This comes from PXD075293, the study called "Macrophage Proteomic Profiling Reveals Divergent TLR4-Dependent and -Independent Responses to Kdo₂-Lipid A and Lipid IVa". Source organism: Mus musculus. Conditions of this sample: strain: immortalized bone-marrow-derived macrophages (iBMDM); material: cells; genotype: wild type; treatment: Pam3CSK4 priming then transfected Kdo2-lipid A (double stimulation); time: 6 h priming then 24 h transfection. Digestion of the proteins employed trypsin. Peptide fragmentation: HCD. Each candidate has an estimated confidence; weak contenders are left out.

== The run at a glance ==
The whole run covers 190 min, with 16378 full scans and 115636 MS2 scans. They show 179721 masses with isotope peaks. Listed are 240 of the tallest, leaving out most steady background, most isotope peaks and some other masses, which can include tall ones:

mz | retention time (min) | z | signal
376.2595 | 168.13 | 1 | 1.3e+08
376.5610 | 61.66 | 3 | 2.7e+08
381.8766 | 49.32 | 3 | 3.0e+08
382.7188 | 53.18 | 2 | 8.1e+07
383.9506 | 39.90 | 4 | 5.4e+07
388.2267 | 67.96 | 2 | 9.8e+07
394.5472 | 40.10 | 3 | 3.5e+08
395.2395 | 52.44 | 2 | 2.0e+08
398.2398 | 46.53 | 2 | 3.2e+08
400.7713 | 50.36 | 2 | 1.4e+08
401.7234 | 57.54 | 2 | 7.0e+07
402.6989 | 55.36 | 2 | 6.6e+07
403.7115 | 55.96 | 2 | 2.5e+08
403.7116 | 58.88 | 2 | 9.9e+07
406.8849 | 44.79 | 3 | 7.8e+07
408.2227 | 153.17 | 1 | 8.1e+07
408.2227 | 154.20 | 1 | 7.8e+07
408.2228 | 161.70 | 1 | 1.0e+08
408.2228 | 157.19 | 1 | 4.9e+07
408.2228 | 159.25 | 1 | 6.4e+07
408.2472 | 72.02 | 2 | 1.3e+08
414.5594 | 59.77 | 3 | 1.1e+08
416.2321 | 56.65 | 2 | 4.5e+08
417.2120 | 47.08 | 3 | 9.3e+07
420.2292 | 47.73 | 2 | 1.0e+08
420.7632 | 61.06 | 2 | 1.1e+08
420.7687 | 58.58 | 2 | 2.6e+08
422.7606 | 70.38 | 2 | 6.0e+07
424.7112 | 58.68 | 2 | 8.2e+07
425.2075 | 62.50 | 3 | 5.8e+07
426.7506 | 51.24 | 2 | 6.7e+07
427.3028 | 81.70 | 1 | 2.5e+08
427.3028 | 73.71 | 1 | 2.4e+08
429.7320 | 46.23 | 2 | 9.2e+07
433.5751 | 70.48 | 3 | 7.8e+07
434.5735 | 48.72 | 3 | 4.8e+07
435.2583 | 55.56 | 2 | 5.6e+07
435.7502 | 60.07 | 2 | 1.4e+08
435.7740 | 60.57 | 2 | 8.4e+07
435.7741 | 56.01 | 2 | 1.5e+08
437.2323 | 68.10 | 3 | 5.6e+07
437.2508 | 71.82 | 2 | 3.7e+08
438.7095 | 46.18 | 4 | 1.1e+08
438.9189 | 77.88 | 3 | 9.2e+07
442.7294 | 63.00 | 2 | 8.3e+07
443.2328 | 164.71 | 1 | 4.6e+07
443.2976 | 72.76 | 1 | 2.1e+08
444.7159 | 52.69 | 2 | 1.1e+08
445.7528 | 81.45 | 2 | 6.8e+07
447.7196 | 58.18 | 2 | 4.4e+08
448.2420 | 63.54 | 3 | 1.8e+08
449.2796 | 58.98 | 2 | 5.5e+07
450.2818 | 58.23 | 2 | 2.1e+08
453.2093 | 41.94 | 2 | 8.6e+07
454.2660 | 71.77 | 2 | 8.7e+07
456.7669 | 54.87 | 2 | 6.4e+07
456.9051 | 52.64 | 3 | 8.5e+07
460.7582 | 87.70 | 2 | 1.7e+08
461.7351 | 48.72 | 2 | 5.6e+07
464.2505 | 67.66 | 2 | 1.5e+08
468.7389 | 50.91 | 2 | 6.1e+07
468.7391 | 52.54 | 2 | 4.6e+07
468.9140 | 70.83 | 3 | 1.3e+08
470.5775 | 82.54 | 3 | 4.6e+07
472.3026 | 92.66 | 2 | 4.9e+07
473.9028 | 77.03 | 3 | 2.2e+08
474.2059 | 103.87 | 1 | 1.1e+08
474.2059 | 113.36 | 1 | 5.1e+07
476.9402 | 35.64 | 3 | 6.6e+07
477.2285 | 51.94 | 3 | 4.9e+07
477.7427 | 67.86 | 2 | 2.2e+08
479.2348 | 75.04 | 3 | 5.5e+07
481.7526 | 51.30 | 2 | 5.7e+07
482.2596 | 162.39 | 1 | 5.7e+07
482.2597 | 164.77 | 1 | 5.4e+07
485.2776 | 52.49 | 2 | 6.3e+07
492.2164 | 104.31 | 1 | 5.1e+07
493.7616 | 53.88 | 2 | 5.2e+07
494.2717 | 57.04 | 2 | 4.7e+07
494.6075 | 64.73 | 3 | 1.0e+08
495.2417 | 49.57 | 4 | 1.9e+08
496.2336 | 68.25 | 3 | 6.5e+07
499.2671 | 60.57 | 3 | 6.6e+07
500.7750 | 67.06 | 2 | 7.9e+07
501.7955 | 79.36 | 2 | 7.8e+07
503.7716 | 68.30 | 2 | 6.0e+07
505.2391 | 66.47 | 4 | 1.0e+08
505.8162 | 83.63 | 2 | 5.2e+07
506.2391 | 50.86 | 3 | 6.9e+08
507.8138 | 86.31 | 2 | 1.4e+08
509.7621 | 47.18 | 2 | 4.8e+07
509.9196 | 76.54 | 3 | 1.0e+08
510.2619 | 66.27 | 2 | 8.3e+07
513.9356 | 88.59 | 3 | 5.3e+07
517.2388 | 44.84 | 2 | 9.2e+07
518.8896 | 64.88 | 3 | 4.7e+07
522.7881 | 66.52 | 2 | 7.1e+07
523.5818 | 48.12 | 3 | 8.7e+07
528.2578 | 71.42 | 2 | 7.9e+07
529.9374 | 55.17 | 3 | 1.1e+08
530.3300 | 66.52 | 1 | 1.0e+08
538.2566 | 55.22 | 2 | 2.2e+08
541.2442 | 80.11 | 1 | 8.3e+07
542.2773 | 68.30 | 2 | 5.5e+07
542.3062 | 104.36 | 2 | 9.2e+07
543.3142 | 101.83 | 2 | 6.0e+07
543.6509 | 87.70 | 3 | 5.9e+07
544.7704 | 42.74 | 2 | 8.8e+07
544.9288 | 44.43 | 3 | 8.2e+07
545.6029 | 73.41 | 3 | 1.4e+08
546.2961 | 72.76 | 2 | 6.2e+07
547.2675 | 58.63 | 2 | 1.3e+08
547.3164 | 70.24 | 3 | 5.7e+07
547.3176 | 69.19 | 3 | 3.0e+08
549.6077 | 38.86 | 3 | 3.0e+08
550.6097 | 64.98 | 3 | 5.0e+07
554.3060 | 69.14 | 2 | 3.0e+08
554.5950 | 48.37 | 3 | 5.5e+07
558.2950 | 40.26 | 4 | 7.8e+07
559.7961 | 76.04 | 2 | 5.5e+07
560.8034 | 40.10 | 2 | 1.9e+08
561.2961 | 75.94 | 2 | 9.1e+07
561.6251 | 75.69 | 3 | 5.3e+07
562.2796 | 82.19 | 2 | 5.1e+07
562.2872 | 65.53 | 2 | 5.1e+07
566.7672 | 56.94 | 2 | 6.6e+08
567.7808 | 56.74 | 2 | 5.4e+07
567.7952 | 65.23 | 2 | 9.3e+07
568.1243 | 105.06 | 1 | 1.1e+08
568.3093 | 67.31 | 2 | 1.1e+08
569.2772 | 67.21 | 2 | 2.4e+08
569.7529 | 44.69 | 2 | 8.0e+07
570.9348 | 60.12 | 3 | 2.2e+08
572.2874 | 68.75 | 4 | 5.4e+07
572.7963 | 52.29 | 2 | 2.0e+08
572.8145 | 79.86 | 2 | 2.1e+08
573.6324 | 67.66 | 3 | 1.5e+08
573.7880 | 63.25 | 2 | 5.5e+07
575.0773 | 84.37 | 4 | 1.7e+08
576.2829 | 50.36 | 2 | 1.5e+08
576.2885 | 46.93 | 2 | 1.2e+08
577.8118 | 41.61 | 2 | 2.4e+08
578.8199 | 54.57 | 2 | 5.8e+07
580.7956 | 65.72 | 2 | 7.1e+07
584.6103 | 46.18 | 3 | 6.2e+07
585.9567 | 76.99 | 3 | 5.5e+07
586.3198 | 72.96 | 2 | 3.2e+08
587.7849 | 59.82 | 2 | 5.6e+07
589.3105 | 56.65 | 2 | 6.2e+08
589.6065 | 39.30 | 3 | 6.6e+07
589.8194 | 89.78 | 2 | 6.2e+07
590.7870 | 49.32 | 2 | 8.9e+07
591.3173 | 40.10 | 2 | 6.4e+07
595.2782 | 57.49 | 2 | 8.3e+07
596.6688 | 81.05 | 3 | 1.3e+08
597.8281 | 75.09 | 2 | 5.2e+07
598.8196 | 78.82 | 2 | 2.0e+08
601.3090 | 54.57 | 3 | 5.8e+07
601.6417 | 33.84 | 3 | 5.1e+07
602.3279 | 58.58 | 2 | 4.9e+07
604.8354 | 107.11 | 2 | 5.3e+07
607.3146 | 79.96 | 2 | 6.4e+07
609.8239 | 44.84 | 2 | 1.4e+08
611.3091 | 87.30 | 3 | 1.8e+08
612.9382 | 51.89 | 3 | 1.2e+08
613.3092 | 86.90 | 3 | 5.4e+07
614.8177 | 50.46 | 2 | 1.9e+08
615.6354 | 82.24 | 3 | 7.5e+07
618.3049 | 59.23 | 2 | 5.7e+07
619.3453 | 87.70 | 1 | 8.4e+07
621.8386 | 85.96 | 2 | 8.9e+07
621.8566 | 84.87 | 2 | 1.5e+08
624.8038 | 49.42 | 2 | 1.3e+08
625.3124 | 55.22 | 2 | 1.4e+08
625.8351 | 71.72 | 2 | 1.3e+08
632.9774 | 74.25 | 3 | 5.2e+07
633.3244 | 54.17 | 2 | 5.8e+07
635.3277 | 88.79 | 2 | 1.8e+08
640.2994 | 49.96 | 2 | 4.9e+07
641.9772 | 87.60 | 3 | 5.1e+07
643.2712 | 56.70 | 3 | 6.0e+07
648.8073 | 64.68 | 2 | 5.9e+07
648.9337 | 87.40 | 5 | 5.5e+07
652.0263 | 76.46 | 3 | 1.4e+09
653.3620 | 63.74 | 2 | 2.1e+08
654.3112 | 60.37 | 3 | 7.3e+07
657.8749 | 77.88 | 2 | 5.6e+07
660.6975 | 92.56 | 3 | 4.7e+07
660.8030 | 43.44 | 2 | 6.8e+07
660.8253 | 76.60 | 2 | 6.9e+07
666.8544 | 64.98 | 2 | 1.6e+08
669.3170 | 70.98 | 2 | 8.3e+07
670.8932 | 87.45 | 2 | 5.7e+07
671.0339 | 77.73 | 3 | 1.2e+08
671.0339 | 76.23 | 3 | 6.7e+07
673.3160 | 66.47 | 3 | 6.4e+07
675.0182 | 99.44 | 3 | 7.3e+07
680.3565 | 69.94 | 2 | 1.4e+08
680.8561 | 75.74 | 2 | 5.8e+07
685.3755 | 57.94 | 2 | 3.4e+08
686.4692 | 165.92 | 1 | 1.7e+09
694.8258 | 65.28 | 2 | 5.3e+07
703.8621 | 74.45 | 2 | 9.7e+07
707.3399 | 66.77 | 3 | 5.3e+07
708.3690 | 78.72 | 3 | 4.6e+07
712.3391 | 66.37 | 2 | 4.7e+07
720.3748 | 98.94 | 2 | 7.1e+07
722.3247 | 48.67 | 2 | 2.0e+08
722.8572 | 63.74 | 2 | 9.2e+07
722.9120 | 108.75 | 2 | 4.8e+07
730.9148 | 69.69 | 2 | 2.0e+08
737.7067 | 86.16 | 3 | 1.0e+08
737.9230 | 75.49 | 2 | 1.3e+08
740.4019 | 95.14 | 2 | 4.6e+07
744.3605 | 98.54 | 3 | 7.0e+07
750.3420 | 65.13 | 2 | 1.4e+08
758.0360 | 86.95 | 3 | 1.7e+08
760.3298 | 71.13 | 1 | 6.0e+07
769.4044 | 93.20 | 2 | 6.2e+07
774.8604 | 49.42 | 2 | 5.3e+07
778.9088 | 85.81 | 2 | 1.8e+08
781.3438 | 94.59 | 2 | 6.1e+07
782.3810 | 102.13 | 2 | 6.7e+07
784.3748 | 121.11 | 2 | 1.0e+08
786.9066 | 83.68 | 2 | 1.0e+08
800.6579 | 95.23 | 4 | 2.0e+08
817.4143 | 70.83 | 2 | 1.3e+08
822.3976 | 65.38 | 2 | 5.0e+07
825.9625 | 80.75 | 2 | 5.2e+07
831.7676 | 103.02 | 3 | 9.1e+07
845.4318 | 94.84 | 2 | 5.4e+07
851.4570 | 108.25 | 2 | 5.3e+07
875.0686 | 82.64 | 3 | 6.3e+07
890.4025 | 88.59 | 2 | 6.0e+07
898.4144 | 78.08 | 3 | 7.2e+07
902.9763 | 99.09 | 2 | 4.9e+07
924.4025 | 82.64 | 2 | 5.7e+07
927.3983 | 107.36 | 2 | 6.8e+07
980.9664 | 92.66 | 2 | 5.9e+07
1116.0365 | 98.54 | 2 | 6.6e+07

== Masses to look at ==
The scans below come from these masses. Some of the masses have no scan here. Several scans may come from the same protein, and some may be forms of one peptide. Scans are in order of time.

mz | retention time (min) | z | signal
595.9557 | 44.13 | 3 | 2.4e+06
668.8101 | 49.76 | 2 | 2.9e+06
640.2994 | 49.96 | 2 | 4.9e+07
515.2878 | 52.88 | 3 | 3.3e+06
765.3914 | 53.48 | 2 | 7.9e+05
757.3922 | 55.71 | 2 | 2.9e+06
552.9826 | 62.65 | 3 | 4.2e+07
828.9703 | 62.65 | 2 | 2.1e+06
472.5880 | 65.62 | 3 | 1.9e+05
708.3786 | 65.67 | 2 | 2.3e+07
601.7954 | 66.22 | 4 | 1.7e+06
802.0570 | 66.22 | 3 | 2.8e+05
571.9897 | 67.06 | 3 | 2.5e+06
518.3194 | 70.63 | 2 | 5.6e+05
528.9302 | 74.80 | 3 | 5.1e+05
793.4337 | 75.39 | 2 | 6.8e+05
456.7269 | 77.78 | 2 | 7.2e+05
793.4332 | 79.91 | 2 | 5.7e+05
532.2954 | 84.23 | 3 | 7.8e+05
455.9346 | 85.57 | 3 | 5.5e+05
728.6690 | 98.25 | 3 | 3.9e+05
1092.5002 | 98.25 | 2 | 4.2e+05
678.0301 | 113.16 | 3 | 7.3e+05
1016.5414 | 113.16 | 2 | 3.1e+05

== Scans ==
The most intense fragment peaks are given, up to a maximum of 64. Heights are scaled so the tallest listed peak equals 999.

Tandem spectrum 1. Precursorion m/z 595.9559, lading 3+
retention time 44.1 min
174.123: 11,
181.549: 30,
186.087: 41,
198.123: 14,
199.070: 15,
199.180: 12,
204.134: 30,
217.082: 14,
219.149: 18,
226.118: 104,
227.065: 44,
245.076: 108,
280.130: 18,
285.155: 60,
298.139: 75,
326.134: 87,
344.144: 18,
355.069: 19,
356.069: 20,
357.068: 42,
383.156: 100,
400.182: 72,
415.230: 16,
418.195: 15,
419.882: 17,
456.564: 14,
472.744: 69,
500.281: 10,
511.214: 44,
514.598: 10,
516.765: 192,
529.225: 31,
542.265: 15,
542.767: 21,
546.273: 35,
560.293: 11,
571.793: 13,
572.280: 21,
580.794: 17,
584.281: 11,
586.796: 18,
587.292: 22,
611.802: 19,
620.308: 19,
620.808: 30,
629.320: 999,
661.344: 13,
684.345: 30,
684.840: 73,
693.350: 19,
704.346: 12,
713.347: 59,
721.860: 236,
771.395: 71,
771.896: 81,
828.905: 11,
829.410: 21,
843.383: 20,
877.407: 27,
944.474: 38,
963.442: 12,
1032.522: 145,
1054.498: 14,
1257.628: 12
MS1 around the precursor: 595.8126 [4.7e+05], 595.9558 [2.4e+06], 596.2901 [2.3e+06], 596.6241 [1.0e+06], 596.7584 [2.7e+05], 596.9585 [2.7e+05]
Likeliest peptide: EDVGQPQPGRE[Carbamidomethyl]NFQK
Probability: 0.45
Other possibilities: EDVGQPQPGRENFQK[Carbamidomethyl] 0.25
Localization is not certain.
Marked peaks (best match): 629.320 = y10²⁺, 721.860 = y12²⁺, 516.765 = y8²⁺, 1032.522 = y8, 245.076 = b2, 226.118 = internal-QP, 383.156 = b4-H2O, 326.134 = b3-H2O, 771.896 = y13²⁺ M+1, 684.840 = y11-NH3²⁺, 400.182 = internal-DVGQ, 771.395 = y13²⁺, 285.155 = internal-VGQ, 713.347 = y12-NH3²⁺, 227.065 = b2-H2O, 511.214 = b5-H2O, 186.087 = internal-GQ, 529.225 = b5, 620.808 = y10-NH3²⁺, 684.345 = y11-H2O²⁺, 829.410 = y14²⁺ M+1, 572.280 = y9-NH3²⁺, 693.350 = y11²⁺, 344.144 = b3, 580.794 = y9²⁺, 198.123 = internal-QP-CO, 217.082 = a2, 571.793 = y9-H2O²⁺, 1257.628 = y10, 828.905 = y14²⁺, 514.598 = y13³⁺

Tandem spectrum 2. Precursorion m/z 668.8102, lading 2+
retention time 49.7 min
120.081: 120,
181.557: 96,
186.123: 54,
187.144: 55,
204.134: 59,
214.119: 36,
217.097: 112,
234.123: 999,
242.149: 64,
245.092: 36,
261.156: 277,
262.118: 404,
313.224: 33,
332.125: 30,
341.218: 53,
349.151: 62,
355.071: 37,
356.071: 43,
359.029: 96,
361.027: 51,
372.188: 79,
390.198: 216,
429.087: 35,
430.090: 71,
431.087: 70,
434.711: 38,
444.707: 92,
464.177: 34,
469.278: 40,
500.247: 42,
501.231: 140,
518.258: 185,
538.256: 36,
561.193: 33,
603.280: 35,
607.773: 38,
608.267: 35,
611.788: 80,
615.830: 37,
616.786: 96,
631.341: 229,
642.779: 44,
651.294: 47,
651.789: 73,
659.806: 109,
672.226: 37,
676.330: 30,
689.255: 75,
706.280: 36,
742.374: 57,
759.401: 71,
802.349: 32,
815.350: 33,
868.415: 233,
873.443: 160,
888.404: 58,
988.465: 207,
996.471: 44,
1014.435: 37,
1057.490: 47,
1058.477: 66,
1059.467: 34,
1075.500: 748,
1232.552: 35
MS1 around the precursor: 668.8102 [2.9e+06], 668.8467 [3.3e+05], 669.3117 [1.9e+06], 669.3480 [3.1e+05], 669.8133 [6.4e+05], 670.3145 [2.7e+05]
Likeliest peptide: NFSDNQLQEGK[Carbamidomethyl]
Probability: 0.70
Other possibilities: none
Marked peaks: 234.123 = a2, 1075.500 = y9, 262.118 = b2, 261.156 = y2, 631.341 = y5, 390.198 = y3, 988.465 = y8, 518.258 = y4, 873.443 = y7, 501.231 = y4-NH3, 120.081 = imm. F, 659.806 = precursor-H2O²⁺, 611.788 = y10²⁺, 372.188 = y3-H2O, 689.255 = b6-NH3, 759.401 = y6, 1058.477 = y9-NH3, 242.149 = internal-QL, 349.151 = b3, 204.134 = y1, 742.374 = y6-NH3, 186.123 = y1-H2O, 1057.490 = y9-H2O, 500.247 = y4-H2O, 245.092 = b2-NH3, 706.280 = b6, 538.256 = y9²⁺, 603.280 = y10-NH3²⁺, 464.177 = b4, 561.193 = b5-NH3, 332.125 = b3-NH3

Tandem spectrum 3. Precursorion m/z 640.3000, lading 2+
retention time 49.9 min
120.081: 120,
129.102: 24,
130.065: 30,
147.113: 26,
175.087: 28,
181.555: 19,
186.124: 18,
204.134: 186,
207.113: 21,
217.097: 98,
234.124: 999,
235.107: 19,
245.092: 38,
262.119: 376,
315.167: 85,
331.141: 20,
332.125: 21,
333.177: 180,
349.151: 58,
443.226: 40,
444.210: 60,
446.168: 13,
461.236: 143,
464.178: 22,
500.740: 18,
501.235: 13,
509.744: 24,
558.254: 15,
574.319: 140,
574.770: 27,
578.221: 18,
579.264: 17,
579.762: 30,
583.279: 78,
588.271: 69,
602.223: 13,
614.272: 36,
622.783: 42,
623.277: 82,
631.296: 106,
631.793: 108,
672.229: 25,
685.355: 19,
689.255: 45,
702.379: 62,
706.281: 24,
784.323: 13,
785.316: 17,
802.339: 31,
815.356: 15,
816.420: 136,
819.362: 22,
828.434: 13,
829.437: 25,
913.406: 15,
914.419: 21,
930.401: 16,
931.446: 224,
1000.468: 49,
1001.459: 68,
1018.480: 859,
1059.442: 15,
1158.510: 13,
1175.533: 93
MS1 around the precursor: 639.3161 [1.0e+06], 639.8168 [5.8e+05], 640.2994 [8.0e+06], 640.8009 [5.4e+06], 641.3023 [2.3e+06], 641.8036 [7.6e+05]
Likeliest peptide: NFSDNQLQEGK
Probability: 0.99
Other possibilities: none
Marked peaks: 234.124 = a2, 1018.480 = y9, 262.119 = b2, 931.446 = y8, 204.134 = y2, 333.177 = y3, 461.236 = y4, 574.319 = y5, 816.420 = y7, 120.081 = imm. F, 631.793 = precursor-H2O²⁺ M+1, 631.296 = precursor-H2O²⁺, 217.097 = internal-FS-H2O, 315.167 = y3-H2O, 583.279 = y10²⁺, 1001.459 = y9-NH3, 702.379 = y6, 444.210 = y4-NH3, 349.151 = b3, 1000.468 = y9-H2O, 689.255 = b6-NH3, 443.226 = y4-H2O, 245.092 = b2-NH3, 802.339 = b7-NH3, 574.770 = y10-NH3²⁺, 147.113 = y1, 129.102 = y1-H2O, 509.744 = y9²⁺, 706.281 = b6, 464.178 = b4, 819.362 = b7, 207.113 = internal-FS-CO, 332.125 = b3-NH3, 914.419 = y8-NH3, 331.141 = b3-H2O, 235.107 = internal-FS, 685.355 = y6-NH3, 500.740 = y9-H2O²⁺, 578.221 = b5, 186.124 = y2-H2O, 930.401 = b8-NH3, 1059.442 = b9-NH3, 446.168 = b4-H2O, 501.235 = y9-NH3²⁺

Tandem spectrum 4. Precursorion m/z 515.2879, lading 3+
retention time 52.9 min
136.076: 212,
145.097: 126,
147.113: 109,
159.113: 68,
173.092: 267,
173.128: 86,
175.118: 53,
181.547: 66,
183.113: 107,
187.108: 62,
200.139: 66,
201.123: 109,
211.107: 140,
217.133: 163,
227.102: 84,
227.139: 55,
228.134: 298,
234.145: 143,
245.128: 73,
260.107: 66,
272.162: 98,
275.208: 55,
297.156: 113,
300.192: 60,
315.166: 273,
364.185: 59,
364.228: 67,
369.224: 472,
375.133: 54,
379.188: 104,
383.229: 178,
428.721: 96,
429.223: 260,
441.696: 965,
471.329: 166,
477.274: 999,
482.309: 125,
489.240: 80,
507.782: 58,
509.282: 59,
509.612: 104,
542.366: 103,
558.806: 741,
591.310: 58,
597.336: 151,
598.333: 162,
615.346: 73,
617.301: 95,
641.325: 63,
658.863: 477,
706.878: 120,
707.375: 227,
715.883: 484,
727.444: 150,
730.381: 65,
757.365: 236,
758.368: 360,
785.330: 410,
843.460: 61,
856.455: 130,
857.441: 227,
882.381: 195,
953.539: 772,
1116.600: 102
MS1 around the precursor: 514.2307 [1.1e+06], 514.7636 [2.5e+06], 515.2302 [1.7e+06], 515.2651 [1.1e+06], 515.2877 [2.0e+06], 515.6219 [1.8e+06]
Likeliest peptide: INSLYPEGQAPVKK
Probability: 0.99
Other possibilities: none
Marked peaks: 477.274 = y9²⁺, 953.539 = y9, 558.806 = y10²⁺, 715.883 = y13²⁺, 658.863 = y12²⁺, 228.134 = b2, 315.166 = b3, 707.375 = y13-NH3²⁺, 136.076 = imm. Y, 471.329 = y4, 727.444 = y7, 211.107 = b2-NH3, 706.878 = y13-H2O²⁺, 297.156 = b3-H2O, 201.123 = internal-SL, 147.113 = y1, 183.113 = internal-SL-H2O, 509.612 = precursor-NH3³⁺, 542.366 = y5, 1116.600 = y10, 173.128 = internal-SL-CO, 227.102 = internal-PE, 615.346 = y11²⁺, 364.228 = y7²⁺, 200.139 = a2, 364.185 = internal-SLY, 509.282 = precursor-H2O³⁺, 591.310 = b5, 275.208 = y2

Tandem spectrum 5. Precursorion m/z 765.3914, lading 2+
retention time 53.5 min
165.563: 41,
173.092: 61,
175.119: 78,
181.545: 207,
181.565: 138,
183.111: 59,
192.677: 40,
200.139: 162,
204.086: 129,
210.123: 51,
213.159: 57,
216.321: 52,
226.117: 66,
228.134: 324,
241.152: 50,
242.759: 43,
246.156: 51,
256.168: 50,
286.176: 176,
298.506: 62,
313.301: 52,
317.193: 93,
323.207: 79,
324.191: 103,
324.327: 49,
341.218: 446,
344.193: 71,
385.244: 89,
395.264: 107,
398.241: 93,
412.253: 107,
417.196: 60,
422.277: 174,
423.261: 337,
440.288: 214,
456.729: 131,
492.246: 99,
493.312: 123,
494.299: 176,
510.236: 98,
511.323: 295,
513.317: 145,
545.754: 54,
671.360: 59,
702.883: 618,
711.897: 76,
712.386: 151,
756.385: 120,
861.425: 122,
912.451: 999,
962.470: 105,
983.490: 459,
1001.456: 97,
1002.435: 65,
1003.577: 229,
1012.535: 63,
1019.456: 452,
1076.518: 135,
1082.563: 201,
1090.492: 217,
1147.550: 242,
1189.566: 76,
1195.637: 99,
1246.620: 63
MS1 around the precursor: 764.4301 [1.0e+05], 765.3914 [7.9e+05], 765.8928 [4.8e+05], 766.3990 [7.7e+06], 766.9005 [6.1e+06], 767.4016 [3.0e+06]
Likeliest peptide: QVLVAP[Oxidation]GNAGTAC[Carbamidomethyl]AGK
Probability: 0.35
Other possibilities: none
Marked peaks: 1019.456 = y11, 341.218 = b3, 423.261 = b4-NH3, 228.134 = b2, 511.323 = b5, 1090.492 = y12, 440.288 = b4, 494.299 = b5-NH3, 422.277 = b4-H2O, 200.139 = a2, 493.312 = b5-H2O, 756.385 = precursor-H2O²⁺, 324.191 = b3-NH3, 510.236 = y11²⁺, 323.207 = b3-H2O, 1189.566 = y13, 1002.435 = y11-NH3, 545.754 = y12²⁺, 210.123 = b2-H2O

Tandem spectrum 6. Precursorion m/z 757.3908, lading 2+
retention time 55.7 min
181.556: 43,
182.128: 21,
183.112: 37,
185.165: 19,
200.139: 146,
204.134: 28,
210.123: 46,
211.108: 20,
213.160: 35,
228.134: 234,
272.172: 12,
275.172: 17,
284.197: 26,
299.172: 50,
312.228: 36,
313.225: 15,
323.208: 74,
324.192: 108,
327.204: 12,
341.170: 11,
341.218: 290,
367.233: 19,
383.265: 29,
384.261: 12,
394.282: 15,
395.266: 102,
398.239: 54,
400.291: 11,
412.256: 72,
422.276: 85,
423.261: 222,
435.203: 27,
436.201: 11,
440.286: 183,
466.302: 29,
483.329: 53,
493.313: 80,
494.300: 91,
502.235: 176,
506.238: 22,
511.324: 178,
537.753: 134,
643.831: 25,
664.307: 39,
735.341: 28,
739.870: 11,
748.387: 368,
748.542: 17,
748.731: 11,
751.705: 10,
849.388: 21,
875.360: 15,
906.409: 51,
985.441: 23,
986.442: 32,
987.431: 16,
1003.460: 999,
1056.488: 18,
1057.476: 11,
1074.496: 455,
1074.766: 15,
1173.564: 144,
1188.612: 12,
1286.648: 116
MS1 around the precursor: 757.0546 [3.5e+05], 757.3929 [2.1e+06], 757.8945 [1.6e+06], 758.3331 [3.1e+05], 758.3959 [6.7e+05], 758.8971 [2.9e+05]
Likeliest peptide: QVLVAPGNAGTAC[Carbamidomethyl]AGK
Probability: 0.99
Other possibilities: none
Marked peaks: 1003.460 = y11, 1074.496 = y12, 748.387 = precursor-H2O²⁺, 341.218 = b3, 228.134 = b2, 423.261 = b4-NH3, 440.286 = b4, 511.324 = b5, 502.235 = y11²⁺, 200.139 = a2, 1173.564 = y13, 537.753 = y12²⁺, 1286.648 = y14, 324.192 = b3-NH3, 494.300 = b5-NH3, 422.276 = b4-H2O, 493.313 = b5-H2O, 323.208 = b3-H2O, 483.329 = a5, 906.409 = y10, 210.123 = b2-H2O, 664.307 = y7, 312.228 = internal-VLV, 213.160 = internal-VL, 986.442 = y11-NH3, 383.265 = internal-VLVA, 204.134 = y2, 735.341 = y8, 435.203 = y4, 284.197 = internal-LVA, 643.831 = y14²⁺, 506.238 = y5, 849.388 = y9, 211.108 = b2-NH3, 185.165 = internal-VL-CO, 1056.488 = y12-H2O, 275.172 = y3, 313.225 = a3, 1057.476 = y12-NH3

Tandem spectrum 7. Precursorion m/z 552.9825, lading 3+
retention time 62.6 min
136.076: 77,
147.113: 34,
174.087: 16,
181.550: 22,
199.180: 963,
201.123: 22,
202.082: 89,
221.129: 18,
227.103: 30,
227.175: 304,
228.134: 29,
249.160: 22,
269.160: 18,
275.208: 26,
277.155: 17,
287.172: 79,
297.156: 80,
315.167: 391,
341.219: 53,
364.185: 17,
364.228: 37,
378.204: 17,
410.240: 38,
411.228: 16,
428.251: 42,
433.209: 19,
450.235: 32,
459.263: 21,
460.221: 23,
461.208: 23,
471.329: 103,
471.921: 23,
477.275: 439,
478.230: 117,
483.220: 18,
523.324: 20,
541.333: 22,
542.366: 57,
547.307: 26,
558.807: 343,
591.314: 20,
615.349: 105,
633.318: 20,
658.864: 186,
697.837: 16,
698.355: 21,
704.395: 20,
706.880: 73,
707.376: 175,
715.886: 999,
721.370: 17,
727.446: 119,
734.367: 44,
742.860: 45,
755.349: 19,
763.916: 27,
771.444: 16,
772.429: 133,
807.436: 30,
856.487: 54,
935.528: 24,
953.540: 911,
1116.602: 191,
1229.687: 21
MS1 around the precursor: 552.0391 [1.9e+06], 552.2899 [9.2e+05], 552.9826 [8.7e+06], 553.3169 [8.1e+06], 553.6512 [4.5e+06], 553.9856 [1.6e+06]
Compared with scan 4, the neutral mass is about 113.08 Da heavier. Recurring here: scan 4's y7²⁺, y9, y9²⁺, y10, y10²⁺, y11²⁺, y12²⁺ and y13²⁺. Shifted by that mass: that scan's b2 to 341.219 (b3 here), b3 to 428.251 (b4 here), b5 to 704.395 (b6 here).
Likeliest peptide: LINSLYPEGQAPVKK
Probability: 0.99
Other possibilities: none
Marked peaks: 715.886 = y13²⁺, 199.180 = a2, 953.540 = y9, 477.275 = y9²⁺, 315.167 = internal-INS, 558.807 = y10²⁺, 227.175 = b2, 1116.602 = y10, 658.864 = y12²⁺, 707.376 = y13-NH3²⁺, 772.429 = y14²⁺, 727.446 = y7, 478.230 = internal-NSLY, 615.349 = y11²⁺, 471.329 = y4, 202.082 = internal-NS, 297.156 = internal-QAP, 136.076 = imm. Y, 706.880 = y13-H2O²⁺, 542.366 = y5, 856.487 = y8, 341.219 = b3, 428.251 = b4, 410.240 = b4-H2O, 364.228 = y7²⁺, 147.113 = y1, 227.103 = internal-PE, 228.134 = internal-IN, 763.916 = y14-NH3²⁺, 275.208 = y2, 547.307 = precursor-NH3³⁺, 935.528 = y9-H2O, 541.333 = b5, 201.123 = internal-SL, 249.160 = internal-LY-CO, 1229.687 = y11, 523.324 = b5-H2O, 704.395 = b6, 483.220 = internal-PEGQA, 364.185 = internal-SLY, 277.155 = internal-LY, 411.228 = b4-NH3, 174.087 = internal-NS-CO

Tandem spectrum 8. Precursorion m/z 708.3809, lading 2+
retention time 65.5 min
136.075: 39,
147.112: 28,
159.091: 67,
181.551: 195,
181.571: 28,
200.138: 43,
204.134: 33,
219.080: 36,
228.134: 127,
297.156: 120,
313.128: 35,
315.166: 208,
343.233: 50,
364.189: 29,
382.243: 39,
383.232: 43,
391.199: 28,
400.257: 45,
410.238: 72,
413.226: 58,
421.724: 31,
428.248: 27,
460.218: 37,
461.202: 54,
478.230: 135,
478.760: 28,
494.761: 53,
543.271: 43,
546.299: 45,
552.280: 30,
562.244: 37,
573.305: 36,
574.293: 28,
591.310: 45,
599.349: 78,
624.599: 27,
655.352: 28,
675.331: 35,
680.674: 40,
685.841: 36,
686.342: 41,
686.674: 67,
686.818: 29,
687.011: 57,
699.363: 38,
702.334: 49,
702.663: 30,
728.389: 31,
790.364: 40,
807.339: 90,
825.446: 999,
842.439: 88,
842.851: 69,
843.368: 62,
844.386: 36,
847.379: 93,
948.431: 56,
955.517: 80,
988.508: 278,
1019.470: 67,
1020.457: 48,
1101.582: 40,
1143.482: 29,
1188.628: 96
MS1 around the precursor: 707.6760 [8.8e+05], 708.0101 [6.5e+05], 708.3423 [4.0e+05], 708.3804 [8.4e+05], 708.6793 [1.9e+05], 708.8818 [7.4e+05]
Relative to scan 4, the neutral mass is about 128.09 Da lighter. The peaks in common include scan 4's b2, b3, b5 and y1. Shifted by that mass, divided by the ion's charge: that scan's y4 to 343.233 (y3 here), y7 to 599.349 (y6 here), y9 to 825.446 (y8 here), y9²⁺ to 413.226 (y8²⁺ here), y10 to 988.508 (y9 here).
Likeliest peptide: INSLYPEGQAPVK
Probability: 0.99
Other possibilities: none
Marked peaks: 825.446 = y8, 988.508 = y9, 315.166 = b3, 478.230 = internal-NSLY, 228.134 = b2, 297.156 = b3-H2O, 1188.628 = y11, 599.349 = y6, 410.238 = b4-H2O, 413.226 = y8²⁺, 494.761 = y9²⁺, 343.233 = y3, 591.310 = b5, 400.257 = a4, 200.138 = a2, 1101.582 = y10, 136.075 = imm. Y, 573.305 = b5-H2O, 728.389 = y7, 364.189 = internal-SLY, 147.112 = y1, 574.293 = b5-NH3, 428.248 = b4

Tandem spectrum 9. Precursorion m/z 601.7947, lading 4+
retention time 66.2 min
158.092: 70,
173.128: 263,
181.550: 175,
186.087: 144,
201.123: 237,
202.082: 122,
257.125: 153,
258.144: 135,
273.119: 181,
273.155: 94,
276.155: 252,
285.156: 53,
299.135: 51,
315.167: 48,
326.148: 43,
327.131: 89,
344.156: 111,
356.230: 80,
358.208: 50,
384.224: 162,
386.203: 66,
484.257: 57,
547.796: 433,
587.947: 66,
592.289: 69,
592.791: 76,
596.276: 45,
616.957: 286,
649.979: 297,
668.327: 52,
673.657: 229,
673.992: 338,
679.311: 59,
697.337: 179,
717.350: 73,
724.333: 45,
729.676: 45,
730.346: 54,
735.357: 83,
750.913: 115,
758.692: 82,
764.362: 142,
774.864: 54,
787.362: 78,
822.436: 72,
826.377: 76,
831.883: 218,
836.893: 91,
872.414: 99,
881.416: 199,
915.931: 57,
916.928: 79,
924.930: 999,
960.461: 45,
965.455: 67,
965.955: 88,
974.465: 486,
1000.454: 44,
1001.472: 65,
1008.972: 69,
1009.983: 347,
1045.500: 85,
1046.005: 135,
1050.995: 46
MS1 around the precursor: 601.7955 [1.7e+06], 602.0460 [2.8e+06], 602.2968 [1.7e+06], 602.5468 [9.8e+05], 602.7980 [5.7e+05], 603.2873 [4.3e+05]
Likeliest peptide: ISNAAVSVNDHSALAQFC[Carbamidomethyl]KDEK
Probability: 0.99
Other possibilities: none
Marked peaks: 924.930 = y16²⁺, 974.465 = y17²⁺, 1009.983 = y18²⁺, 673.992 = y18³⁺ M+1, 649.979 = y17³⁺, 616.957 = y16³⁺, 173.128 = a2, 276.155 = y2, 201.123 = b2, 673.657 = y18³⁺, 831.883 = y14²⁺, 881.416 = y15²⁺, 273.119 = internal-SNA, 697.337 = y19³⁺, 384.224 = internal-ALAQ, 257.125 = internal-NAA, 186.087 = internal-NA, 764.362 = y21³⁺, 258.144 = y2-H2O, 1046.005 = y19²⁺ M+1, 202.082 = internal-SN, 344.156 = internal-SNAA, 872.414 = y15-H2O²⁺, 965.955 = y17-NH3²⁺, 1045.500 = y19²⁺, 735.357 = y20³⁺, 826.377 = y6, 717.350 = y12²⁺, 158.092 = internal-NA-CO, 965.455 = y17-H2O²⁺, 386.203 = b4, 587.947 = y15³⁺, 1001.472 = y18-NH3²⁺, 679.311 = y5, 915.931 = y16-H2O²⁺, 774.864 = y13²⁺, 358.208 = a4, 315.167 = b3

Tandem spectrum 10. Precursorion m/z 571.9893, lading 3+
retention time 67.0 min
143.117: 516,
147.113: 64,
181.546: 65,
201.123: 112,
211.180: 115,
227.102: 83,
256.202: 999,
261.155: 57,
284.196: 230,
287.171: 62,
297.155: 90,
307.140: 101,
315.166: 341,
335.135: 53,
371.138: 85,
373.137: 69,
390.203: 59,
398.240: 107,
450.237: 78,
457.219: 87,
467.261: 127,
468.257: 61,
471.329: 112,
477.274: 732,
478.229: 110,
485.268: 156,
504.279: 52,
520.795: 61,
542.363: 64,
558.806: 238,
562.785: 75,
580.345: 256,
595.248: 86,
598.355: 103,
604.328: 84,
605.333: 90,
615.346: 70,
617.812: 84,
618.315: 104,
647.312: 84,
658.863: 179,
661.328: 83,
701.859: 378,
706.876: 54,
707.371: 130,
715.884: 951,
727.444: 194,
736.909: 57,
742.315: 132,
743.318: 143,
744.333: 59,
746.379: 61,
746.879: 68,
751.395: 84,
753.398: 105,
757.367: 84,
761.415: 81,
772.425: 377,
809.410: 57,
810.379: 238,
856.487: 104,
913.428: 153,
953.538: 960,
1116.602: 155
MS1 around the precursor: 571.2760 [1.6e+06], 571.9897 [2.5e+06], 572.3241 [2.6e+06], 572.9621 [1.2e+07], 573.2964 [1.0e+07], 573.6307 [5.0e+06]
Relative to scan 7, this peptide measures about 57.02 Da heavier. Recurring here: that scan's y9, y9²⁺, y10, y10²⁺, y11²⁺, y12²⁺, y13²⁺ and y14²⁺. Shifted by that mass: that scan's b2 to 284.196, b3 to 398.240, b4 to 485.268, b5 to 598.355, b6 to 761.415.
Likeliest peptide: [Carbamidomethyl]-LINSLYPEGQAPVKK
Probability: 0.85
Other possibilities: none
Marked peaks: 256.202 = a2, 953.538 = y9, 715.884 = y13²⁺, 477.274 = y9²⁺, 143.117 = a1, 772.425 = y14²⁺, 315.166 = internal-INS, 580.345 = b5-H2O, 558.806 = y10²⁺, 284.196 = b2, 727.444 = y7, 658.863 = y12²⁺, 485.268 = b4, 1116.602 = y10, 707.371 = y13-NH3²⁺, 467.261 = b4-H2O, 201.123 = internal-SL, 471.329 = y4, 478.229 = internal-NSLY, 398.240 = b3, 856.487 = y8, 598.355 = b5, 297.155 = internal-QAP, 227.102 = internal-PE, 761.415 = b6, 615.346 = y11²⁺, 147.113 = y1, 542.363 = y5, 706.876 = y13-H2O²⁺

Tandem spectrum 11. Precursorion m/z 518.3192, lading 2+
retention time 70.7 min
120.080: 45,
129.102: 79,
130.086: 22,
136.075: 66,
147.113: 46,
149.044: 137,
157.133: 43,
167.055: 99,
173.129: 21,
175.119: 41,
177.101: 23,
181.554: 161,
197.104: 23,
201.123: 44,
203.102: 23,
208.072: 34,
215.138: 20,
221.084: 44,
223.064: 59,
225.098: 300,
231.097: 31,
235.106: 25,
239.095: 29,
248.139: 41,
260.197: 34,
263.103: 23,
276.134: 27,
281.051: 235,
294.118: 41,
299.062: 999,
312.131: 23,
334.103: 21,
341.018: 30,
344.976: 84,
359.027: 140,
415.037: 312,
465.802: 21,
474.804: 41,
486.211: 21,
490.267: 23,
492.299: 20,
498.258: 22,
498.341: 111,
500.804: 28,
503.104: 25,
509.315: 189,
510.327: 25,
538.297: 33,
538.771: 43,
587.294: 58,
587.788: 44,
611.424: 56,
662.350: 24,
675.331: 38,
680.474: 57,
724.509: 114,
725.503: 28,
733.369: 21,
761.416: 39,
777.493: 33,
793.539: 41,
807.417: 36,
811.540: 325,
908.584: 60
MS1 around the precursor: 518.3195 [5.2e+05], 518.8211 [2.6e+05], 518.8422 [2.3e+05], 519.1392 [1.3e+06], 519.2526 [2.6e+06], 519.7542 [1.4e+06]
Likeliest peptide: SHSLLPIIR
Probability: 0.99
Other possibilities: none
Marked peaks: 811.540 = y7, 225.098 = b2, 509.315 = precursor-H2O²⁺, 724.509 = y6, 498.341 = y4, 611.424 = y5, 474.804 = y8²⁺, 294.118 = b3-H2O, 175.119 = y1, 538.297 = b5, 312.131 = b3, 197.104 = a2, 465.802 = y8-H2O²⁺

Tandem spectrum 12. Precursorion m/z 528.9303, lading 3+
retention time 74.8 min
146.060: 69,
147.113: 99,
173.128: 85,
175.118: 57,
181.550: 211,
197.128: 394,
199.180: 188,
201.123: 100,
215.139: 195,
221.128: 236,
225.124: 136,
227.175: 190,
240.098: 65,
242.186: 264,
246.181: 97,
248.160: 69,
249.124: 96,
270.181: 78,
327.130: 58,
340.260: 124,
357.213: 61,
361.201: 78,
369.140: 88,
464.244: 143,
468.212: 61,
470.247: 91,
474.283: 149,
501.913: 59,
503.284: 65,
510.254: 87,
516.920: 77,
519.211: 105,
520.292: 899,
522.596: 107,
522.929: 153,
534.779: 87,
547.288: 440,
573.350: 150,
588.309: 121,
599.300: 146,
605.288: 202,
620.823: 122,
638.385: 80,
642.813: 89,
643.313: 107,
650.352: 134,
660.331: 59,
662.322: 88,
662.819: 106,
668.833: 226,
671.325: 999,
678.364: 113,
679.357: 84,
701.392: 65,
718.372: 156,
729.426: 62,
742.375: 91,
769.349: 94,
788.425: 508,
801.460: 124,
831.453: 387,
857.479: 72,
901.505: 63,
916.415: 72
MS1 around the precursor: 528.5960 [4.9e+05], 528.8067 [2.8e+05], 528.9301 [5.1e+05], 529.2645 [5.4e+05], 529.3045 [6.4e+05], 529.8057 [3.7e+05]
Likeliest peptide: EIGSERDFFQEVK via the M+1 peak
Probability: 0.99
Other possibilities: none
Marked peaks: 671.325 = y11²⁺, 605.288 = b10²⁺, 215.139 = a2, 522.929 = precursor-NH3³⁺, 599.300 = y9²⁺, 225.124 = b2-H2O, 650.352 = y5, 643.313 = y10²⁺ M+1, 522.596 = precursor-H2O³⁺, 662.819 = y11-NH3²⁺, 147.113 = y1, 246.181 = y2, 769.349 = b7-H2O, 642.813 = y10²⁺, 662.322 = y11-H2O²⁺, 534.779 = y8²⁺, 916.415 = b8-H2O, 503.284 = y4, 357.213 = y3-H2O

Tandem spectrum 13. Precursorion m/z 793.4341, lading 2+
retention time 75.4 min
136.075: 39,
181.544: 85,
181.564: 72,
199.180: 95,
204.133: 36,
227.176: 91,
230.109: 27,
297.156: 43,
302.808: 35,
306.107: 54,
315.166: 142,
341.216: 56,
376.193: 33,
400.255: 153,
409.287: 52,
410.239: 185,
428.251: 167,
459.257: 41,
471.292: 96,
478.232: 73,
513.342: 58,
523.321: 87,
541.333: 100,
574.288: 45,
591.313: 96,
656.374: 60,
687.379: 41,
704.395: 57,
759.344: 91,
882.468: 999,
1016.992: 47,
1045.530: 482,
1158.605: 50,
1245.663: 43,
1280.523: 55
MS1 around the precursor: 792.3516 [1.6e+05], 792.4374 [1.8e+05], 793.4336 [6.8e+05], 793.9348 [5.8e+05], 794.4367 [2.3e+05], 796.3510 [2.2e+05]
Likeliest peptide: no peptide assigned

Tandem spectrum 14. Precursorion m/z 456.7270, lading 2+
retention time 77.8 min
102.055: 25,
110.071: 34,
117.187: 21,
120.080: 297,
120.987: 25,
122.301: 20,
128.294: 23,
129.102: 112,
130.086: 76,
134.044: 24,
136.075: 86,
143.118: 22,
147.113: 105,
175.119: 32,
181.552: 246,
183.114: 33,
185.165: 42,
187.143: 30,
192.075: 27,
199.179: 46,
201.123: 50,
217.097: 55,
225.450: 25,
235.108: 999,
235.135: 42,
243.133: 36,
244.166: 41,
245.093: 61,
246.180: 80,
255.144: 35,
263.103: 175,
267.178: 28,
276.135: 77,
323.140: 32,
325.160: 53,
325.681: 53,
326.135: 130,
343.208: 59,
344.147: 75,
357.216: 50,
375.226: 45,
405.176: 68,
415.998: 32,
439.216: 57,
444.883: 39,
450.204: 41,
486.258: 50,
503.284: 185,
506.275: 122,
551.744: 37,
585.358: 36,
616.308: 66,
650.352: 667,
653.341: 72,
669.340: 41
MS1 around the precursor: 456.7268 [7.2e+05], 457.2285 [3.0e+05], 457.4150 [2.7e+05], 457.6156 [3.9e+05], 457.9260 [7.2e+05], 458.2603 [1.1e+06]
Likeliest peptide: DFFQEVK
Probability: 0.98
Other possibilities: none
Marked peaks: 235.108 = a2, 650.352 = y5, 120.080 = imm. F, 503.284 = y4, 263.103 = b2, 129.102 = y1-H2O, 147.113 = y1, 246.180 = y2, 276.135 = internal-FQ, 130.086 = y1-NH3, 405.176 = internal-FQE, 245.093 = b2-H2O, 325.681 = y5²⁺, 357.216 = y3-H2O, 486.258 = y4-NH3, 375.226 = y3, 102.055 = imm. E

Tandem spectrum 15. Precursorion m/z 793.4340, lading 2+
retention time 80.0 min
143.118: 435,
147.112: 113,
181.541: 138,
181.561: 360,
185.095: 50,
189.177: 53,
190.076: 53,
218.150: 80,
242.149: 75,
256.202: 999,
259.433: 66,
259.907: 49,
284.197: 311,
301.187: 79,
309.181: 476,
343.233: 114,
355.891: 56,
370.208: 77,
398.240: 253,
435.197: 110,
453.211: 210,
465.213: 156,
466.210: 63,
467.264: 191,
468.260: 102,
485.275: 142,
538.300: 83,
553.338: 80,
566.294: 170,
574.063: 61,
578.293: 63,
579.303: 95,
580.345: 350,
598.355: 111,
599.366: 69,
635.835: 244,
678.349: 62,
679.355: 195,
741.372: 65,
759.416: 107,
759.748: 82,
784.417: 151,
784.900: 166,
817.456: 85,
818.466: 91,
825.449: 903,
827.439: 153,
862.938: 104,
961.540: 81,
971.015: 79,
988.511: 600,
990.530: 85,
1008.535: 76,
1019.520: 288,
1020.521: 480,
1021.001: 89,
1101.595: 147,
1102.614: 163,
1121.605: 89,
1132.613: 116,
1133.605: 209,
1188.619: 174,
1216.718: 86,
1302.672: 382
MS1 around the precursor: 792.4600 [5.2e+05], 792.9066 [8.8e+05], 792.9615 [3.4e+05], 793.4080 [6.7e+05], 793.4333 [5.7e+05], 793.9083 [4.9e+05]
Relative to scan 10, this peptide measures about 128.09 Da lighter. The peaks in common include scan 10's b2, b3, b4, b5 and y1. Moved by the same mass: that scan's y4 to 343.233 (y3 here), y9 to 825.449 (y8 here), y10 to 988.511 (y9 here).
Likeliest peptide: [Carbamidomethyl]-LINSLYPEGQAPVK
Probability: 0.70
Other possibilities: none
Marked peaks: 256.202 = a2, 825.449 = y8, 988.511 = y9, 143.118 = a1, 1302.672 = y12, 580.345 = b5-H2O, 284.197 = b2, 398.240 = b3, 467.264 = b4-H2O, 1188.619 = y11, 1101.595 = y10, 485.275 = b4, 343.233 = y3, 147.112 = y1, 598.355 = b5

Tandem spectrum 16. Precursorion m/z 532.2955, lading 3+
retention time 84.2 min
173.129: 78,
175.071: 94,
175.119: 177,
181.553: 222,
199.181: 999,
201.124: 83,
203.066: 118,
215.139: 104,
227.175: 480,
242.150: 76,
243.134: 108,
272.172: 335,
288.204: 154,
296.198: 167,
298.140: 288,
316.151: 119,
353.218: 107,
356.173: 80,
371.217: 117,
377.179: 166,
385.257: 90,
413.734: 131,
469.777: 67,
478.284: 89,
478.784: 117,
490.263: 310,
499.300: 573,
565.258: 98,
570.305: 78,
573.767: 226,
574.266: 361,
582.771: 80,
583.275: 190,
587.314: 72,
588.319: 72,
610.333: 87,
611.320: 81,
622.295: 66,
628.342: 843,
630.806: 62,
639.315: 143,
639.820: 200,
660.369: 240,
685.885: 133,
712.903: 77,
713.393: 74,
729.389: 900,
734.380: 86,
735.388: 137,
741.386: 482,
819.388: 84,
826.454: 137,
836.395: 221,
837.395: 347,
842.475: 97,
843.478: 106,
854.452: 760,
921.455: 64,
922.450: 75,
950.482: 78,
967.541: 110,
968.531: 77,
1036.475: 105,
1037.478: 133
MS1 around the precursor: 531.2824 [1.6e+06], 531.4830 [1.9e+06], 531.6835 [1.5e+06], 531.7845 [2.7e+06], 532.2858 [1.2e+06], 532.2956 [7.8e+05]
Likeliest peptide: FAHITGGGLLENIPR
Probability: 0.99
Other possibilities: none
Marked peaks: 628.342 = y5, 854.452 = b9, 499.300 = y4, 272.172 = y2, 175.119 = y1, 826.454 = a9, 371.217 = y6²⁺, 967.541 = b10, 385.257 = y3, 610.333 = y5-H2O, 611.320 = y5-NH3, 356.173 = b3, 570.305 = b5

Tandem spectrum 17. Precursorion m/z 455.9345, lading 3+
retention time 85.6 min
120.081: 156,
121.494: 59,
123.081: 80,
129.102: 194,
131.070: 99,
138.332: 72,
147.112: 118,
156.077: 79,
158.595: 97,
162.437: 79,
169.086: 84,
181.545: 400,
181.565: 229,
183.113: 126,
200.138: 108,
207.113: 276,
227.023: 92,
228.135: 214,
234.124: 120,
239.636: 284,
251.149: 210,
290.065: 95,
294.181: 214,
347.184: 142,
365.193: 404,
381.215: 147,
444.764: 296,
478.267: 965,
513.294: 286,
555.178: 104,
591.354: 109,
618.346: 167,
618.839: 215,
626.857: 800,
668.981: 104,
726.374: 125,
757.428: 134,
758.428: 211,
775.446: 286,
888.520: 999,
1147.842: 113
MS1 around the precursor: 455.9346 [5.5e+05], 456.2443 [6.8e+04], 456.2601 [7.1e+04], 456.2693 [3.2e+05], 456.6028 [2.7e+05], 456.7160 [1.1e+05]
Likeliest peptide: LNIHPSLLPSFK
Probability: 0.99
Other possibilities: none
Marked peaks: 888.520 = b8, 478.267 = y4, 626.857 = y11²⁺, 365.193 = internal-NIH, 444.764 = b8²⁺, 513.294 = y9²⁺, 775.446 = b7, 239.636 = y4²⁺, 294.181 = y2, 228.135 = b2, 758.428 = b7-NH3, 251.149 = internal-IH, 129.102 = y1-H2O, 618.346 = y11-NH3²⁺, 120.081 = imm. F, 381.215 = y3, 757.428 = b7-H2O, 147.112 = y1, 591.354 = y5, 200.138 = a2

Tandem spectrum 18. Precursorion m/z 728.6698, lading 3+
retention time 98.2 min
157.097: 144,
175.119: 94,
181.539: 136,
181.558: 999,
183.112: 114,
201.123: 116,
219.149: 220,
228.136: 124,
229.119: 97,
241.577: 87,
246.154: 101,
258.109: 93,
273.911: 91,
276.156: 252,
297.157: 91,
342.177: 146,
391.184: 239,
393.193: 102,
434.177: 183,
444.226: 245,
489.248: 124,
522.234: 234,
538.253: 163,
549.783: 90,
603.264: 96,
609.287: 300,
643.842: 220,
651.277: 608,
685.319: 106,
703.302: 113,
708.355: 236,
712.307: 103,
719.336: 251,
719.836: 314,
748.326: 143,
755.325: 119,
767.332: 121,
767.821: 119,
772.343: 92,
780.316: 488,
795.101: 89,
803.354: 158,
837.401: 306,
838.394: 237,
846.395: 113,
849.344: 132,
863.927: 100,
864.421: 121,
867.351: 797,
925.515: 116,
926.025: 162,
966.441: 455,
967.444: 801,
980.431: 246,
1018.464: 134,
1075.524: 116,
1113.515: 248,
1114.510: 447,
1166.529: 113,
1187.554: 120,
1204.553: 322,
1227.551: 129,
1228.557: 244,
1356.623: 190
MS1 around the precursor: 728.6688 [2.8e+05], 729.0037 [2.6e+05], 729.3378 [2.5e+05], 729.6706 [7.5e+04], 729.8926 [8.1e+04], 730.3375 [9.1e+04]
Likeliest peptide: VFSWLQQEGELSEEEM[Oxidation]AR
Probability: 0.99
Other possibilities: none
Marked peaks: 867.351 = y7, 651.277 = y5, 780.316 = y6, 1204.553 = b10, 980.431 = y8, 522.234 = y4, 219.149 = a2, 434.177 = y7²⁺, 803.354 = y7-CH4SO, 849.344 = y7-H2O, 767.332 = y13-H2O²⁺, 1187.554 = b10-NH3, 767.821 = y13-NH3²⁺, 1075.524 = b9, 703.302 = y12-H2O²⁺, 712.307 = y12²⁺, 393.193 = y3, 246.154 = y2, 175.119 = y1

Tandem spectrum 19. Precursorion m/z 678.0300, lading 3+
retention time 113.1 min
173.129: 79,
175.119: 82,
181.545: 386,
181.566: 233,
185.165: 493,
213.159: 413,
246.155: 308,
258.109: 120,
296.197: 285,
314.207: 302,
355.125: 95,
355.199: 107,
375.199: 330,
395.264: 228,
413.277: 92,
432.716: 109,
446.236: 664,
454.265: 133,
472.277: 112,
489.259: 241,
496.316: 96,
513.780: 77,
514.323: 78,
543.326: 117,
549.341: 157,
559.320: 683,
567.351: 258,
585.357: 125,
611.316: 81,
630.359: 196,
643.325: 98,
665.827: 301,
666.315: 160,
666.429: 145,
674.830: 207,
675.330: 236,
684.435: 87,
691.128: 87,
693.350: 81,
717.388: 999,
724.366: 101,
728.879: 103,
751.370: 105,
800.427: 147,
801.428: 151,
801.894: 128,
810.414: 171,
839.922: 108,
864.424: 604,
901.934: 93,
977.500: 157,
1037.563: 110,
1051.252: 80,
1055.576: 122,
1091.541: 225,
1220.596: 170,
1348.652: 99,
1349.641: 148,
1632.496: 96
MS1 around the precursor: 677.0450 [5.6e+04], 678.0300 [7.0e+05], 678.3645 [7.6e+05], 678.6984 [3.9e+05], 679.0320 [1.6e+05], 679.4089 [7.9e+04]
Likeliest peptide: VLTVTAVQENLM[Oxidation]SALAEAR
Probability: 0.99
Other possibilities: none
Marked peaks: 717.388 = y7, 559.320 = y5, 446.236 = y4, 864.424 = y8, 185.165 = a2, 213.159 = b2, 375.199 = y3, 246.155 = y2, 314.207 = b3, 665.827 = y12-H2O²⁺, 296.197 = b3-H2O, 567.351 = b6-H2O, 489.259 = y9²⁺, 675.330 = y12²⁺ M+1, 395.264 = b4-H2O, 1091.541 = y10, 674.830 = y12²⁺, 630.359 = y6, 810.414 = y15²⁺, 1220.596 = y11, 666.315 = y12-NH3²⁺, 977.500 = y9, 801.428 = y8-CH4SO M+1, 800.427 = y8-CH4SO, 801.894 = y15-NH3²⁺, 585.357 = b6, 1055.576 = b10, 258.109 = internal-QE, 1037.563 = b10-H2O, 432.716 = y8²⁺, 751.370 = y14-NH3²⁺, 724.366 = y13²⁺, 1348.652 = y12, 496.316 = b5-H2O, 413.277 = b4, 684.435 = b7, 175.119 = y1, 514.323 = b5

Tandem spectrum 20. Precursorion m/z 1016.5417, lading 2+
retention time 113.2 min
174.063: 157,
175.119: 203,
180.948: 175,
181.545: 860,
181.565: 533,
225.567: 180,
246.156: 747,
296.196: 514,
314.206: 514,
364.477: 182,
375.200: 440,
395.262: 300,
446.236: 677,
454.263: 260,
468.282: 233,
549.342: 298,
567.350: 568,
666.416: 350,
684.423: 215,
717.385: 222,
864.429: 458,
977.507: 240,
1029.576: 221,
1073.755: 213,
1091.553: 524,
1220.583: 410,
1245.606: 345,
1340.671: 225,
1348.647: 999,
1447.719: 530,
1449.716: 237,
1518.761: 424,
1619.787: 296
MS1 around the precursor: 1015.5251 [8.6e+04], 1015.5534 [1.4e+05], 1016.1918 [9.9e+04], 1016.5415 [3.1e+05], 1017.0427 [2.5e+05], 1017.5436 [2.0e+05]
The same neutral mass as scan 19, at another charge and at about the same time. Recurring here: scan 19's y3, y4, y7, y8, y9, y10, y11 and y12.
Likeliest peptide: VLTVTAVQENLM[Oxidation]SALAEAR
Probability: 0.99
Other possibilities: none
Marked peaks: 1348.647 = y12, 246.156 = y2, 446.236 = y4, 567.350 = b6-H2O, 1447.719 = y13, 1091.553 = y10, 296.196 = b3-H2O, 314.206 = b3, 864.429 = y8, 375.200 = y3, 1518.761 = y14, 1220.583 = y11, 666.416 = b7-H2O, 395.262 = b4-H2O, 1619.787 = y15, 977.507 = y9, 717.385 = y7, 684.423 = b7, 175.119 = y1

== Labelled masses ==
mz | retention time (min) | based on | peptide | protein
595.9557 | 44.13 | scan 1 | EDVGQPQPGRE[Carbamidomethyl]NFQK (only a guess) | Tagln2, if the peptide is right
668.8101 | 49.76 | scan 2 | NFSDNQLQEGK[Carbamidomethyl] (uncertain) | Tagln2, if the peptide is right
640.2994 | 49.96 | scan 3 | NFSDNQLQEGK | Tagln2
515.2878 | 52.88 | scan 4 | INSLYPEGQAPVKK | Tagln2
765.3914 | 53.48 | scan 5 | QVLVAP[Oxidation]GNAGTAC[Carbamidomethyl]AGK (only a guess) | Gart, if the peptide is right
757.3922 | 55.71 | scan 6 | QVLVAPGNAGTAC[Carbamidomethyl]AGK | Gart
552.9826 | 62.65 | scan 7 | LINSLYPEGQAPVKK | Tagln2
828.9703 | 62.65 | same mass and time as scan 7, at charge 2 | LINSLYPEGQAPVKK | Tagln2
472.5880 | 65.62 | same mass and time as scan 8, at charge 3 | INSLYPEGQAPVK | Tagln2
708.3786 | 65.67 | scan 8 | INSLYPEGQAPVK | Tagln2
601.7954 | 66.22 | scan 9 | ISNAAVSVNDHSALAQFC[Carbamidomethyl]KDEK | Gart
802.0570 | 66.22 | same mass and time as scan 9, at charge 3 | ISNAAVSVNDHSALAQFC[Carbamidomethyl]KDEK | Gart
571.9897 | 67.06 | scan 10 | [Carbamidomethyl]-LINSLYPEGQAPVKK | Tagln2
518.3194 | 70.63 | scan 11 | SHSLLPIIR | Gart
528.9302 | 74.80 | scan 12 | EIGSERDFFQEVK via the M+1 peak | Txndc9
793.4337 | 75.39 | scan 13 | not assigned | -
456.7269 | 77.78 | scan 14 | DFFQEVK | Txndc9
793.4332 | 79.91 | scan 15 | [Carbamidomethyl]-LINSLYPEGQAPVK (uncertain) | Tagln2, if the peptide is right
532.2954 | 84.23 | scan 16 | FAHITGGGLLENIPR | Gart
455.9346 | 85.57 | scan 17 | LNIHPSLLPSFK | Gart
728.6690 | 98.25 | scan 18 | VFSWLQQEGELSEEEM[Oxidation]AR | Gart
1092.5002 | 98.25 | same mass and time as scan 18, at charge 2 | VFSWLQQEGELSEEEM[Oxidation]AR | Gart
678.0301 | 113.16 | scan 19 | VLTVTAVQENLM[Oxidation]SALAEAR | Gart
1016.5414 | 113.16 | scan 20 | VLTVTAVQENLM[Oxidation]SALAEAR | Gart

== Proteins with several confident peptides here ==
- Scans 3, 4, 7, 8 and 10: 4 peptides of Transgelin-2 (Tagln2, Q9WVA4). These scans cover residues 65-79 and 161-171 of its 199 residues. Scans 1, 2 and 15 may belong here too.
- Scans 6, 9, 11, 16, 17, 18, 19 and 20: 7 peptides of Trifunctional purine biosynthetic protein adenosine-3 (Gart, Q64737). These scans cover residues 29-66, 386-404, 663-671, 678-692, 712-729 and 912-923 of its 1010 residues. Scan 5 may belong here too.
- Scans 12 and 14: 2 peptides of Thioredoxin domain-containing protein 9 (Txndc9, Q9CQ79). These scans cover residues 75-87 of its 226 residues.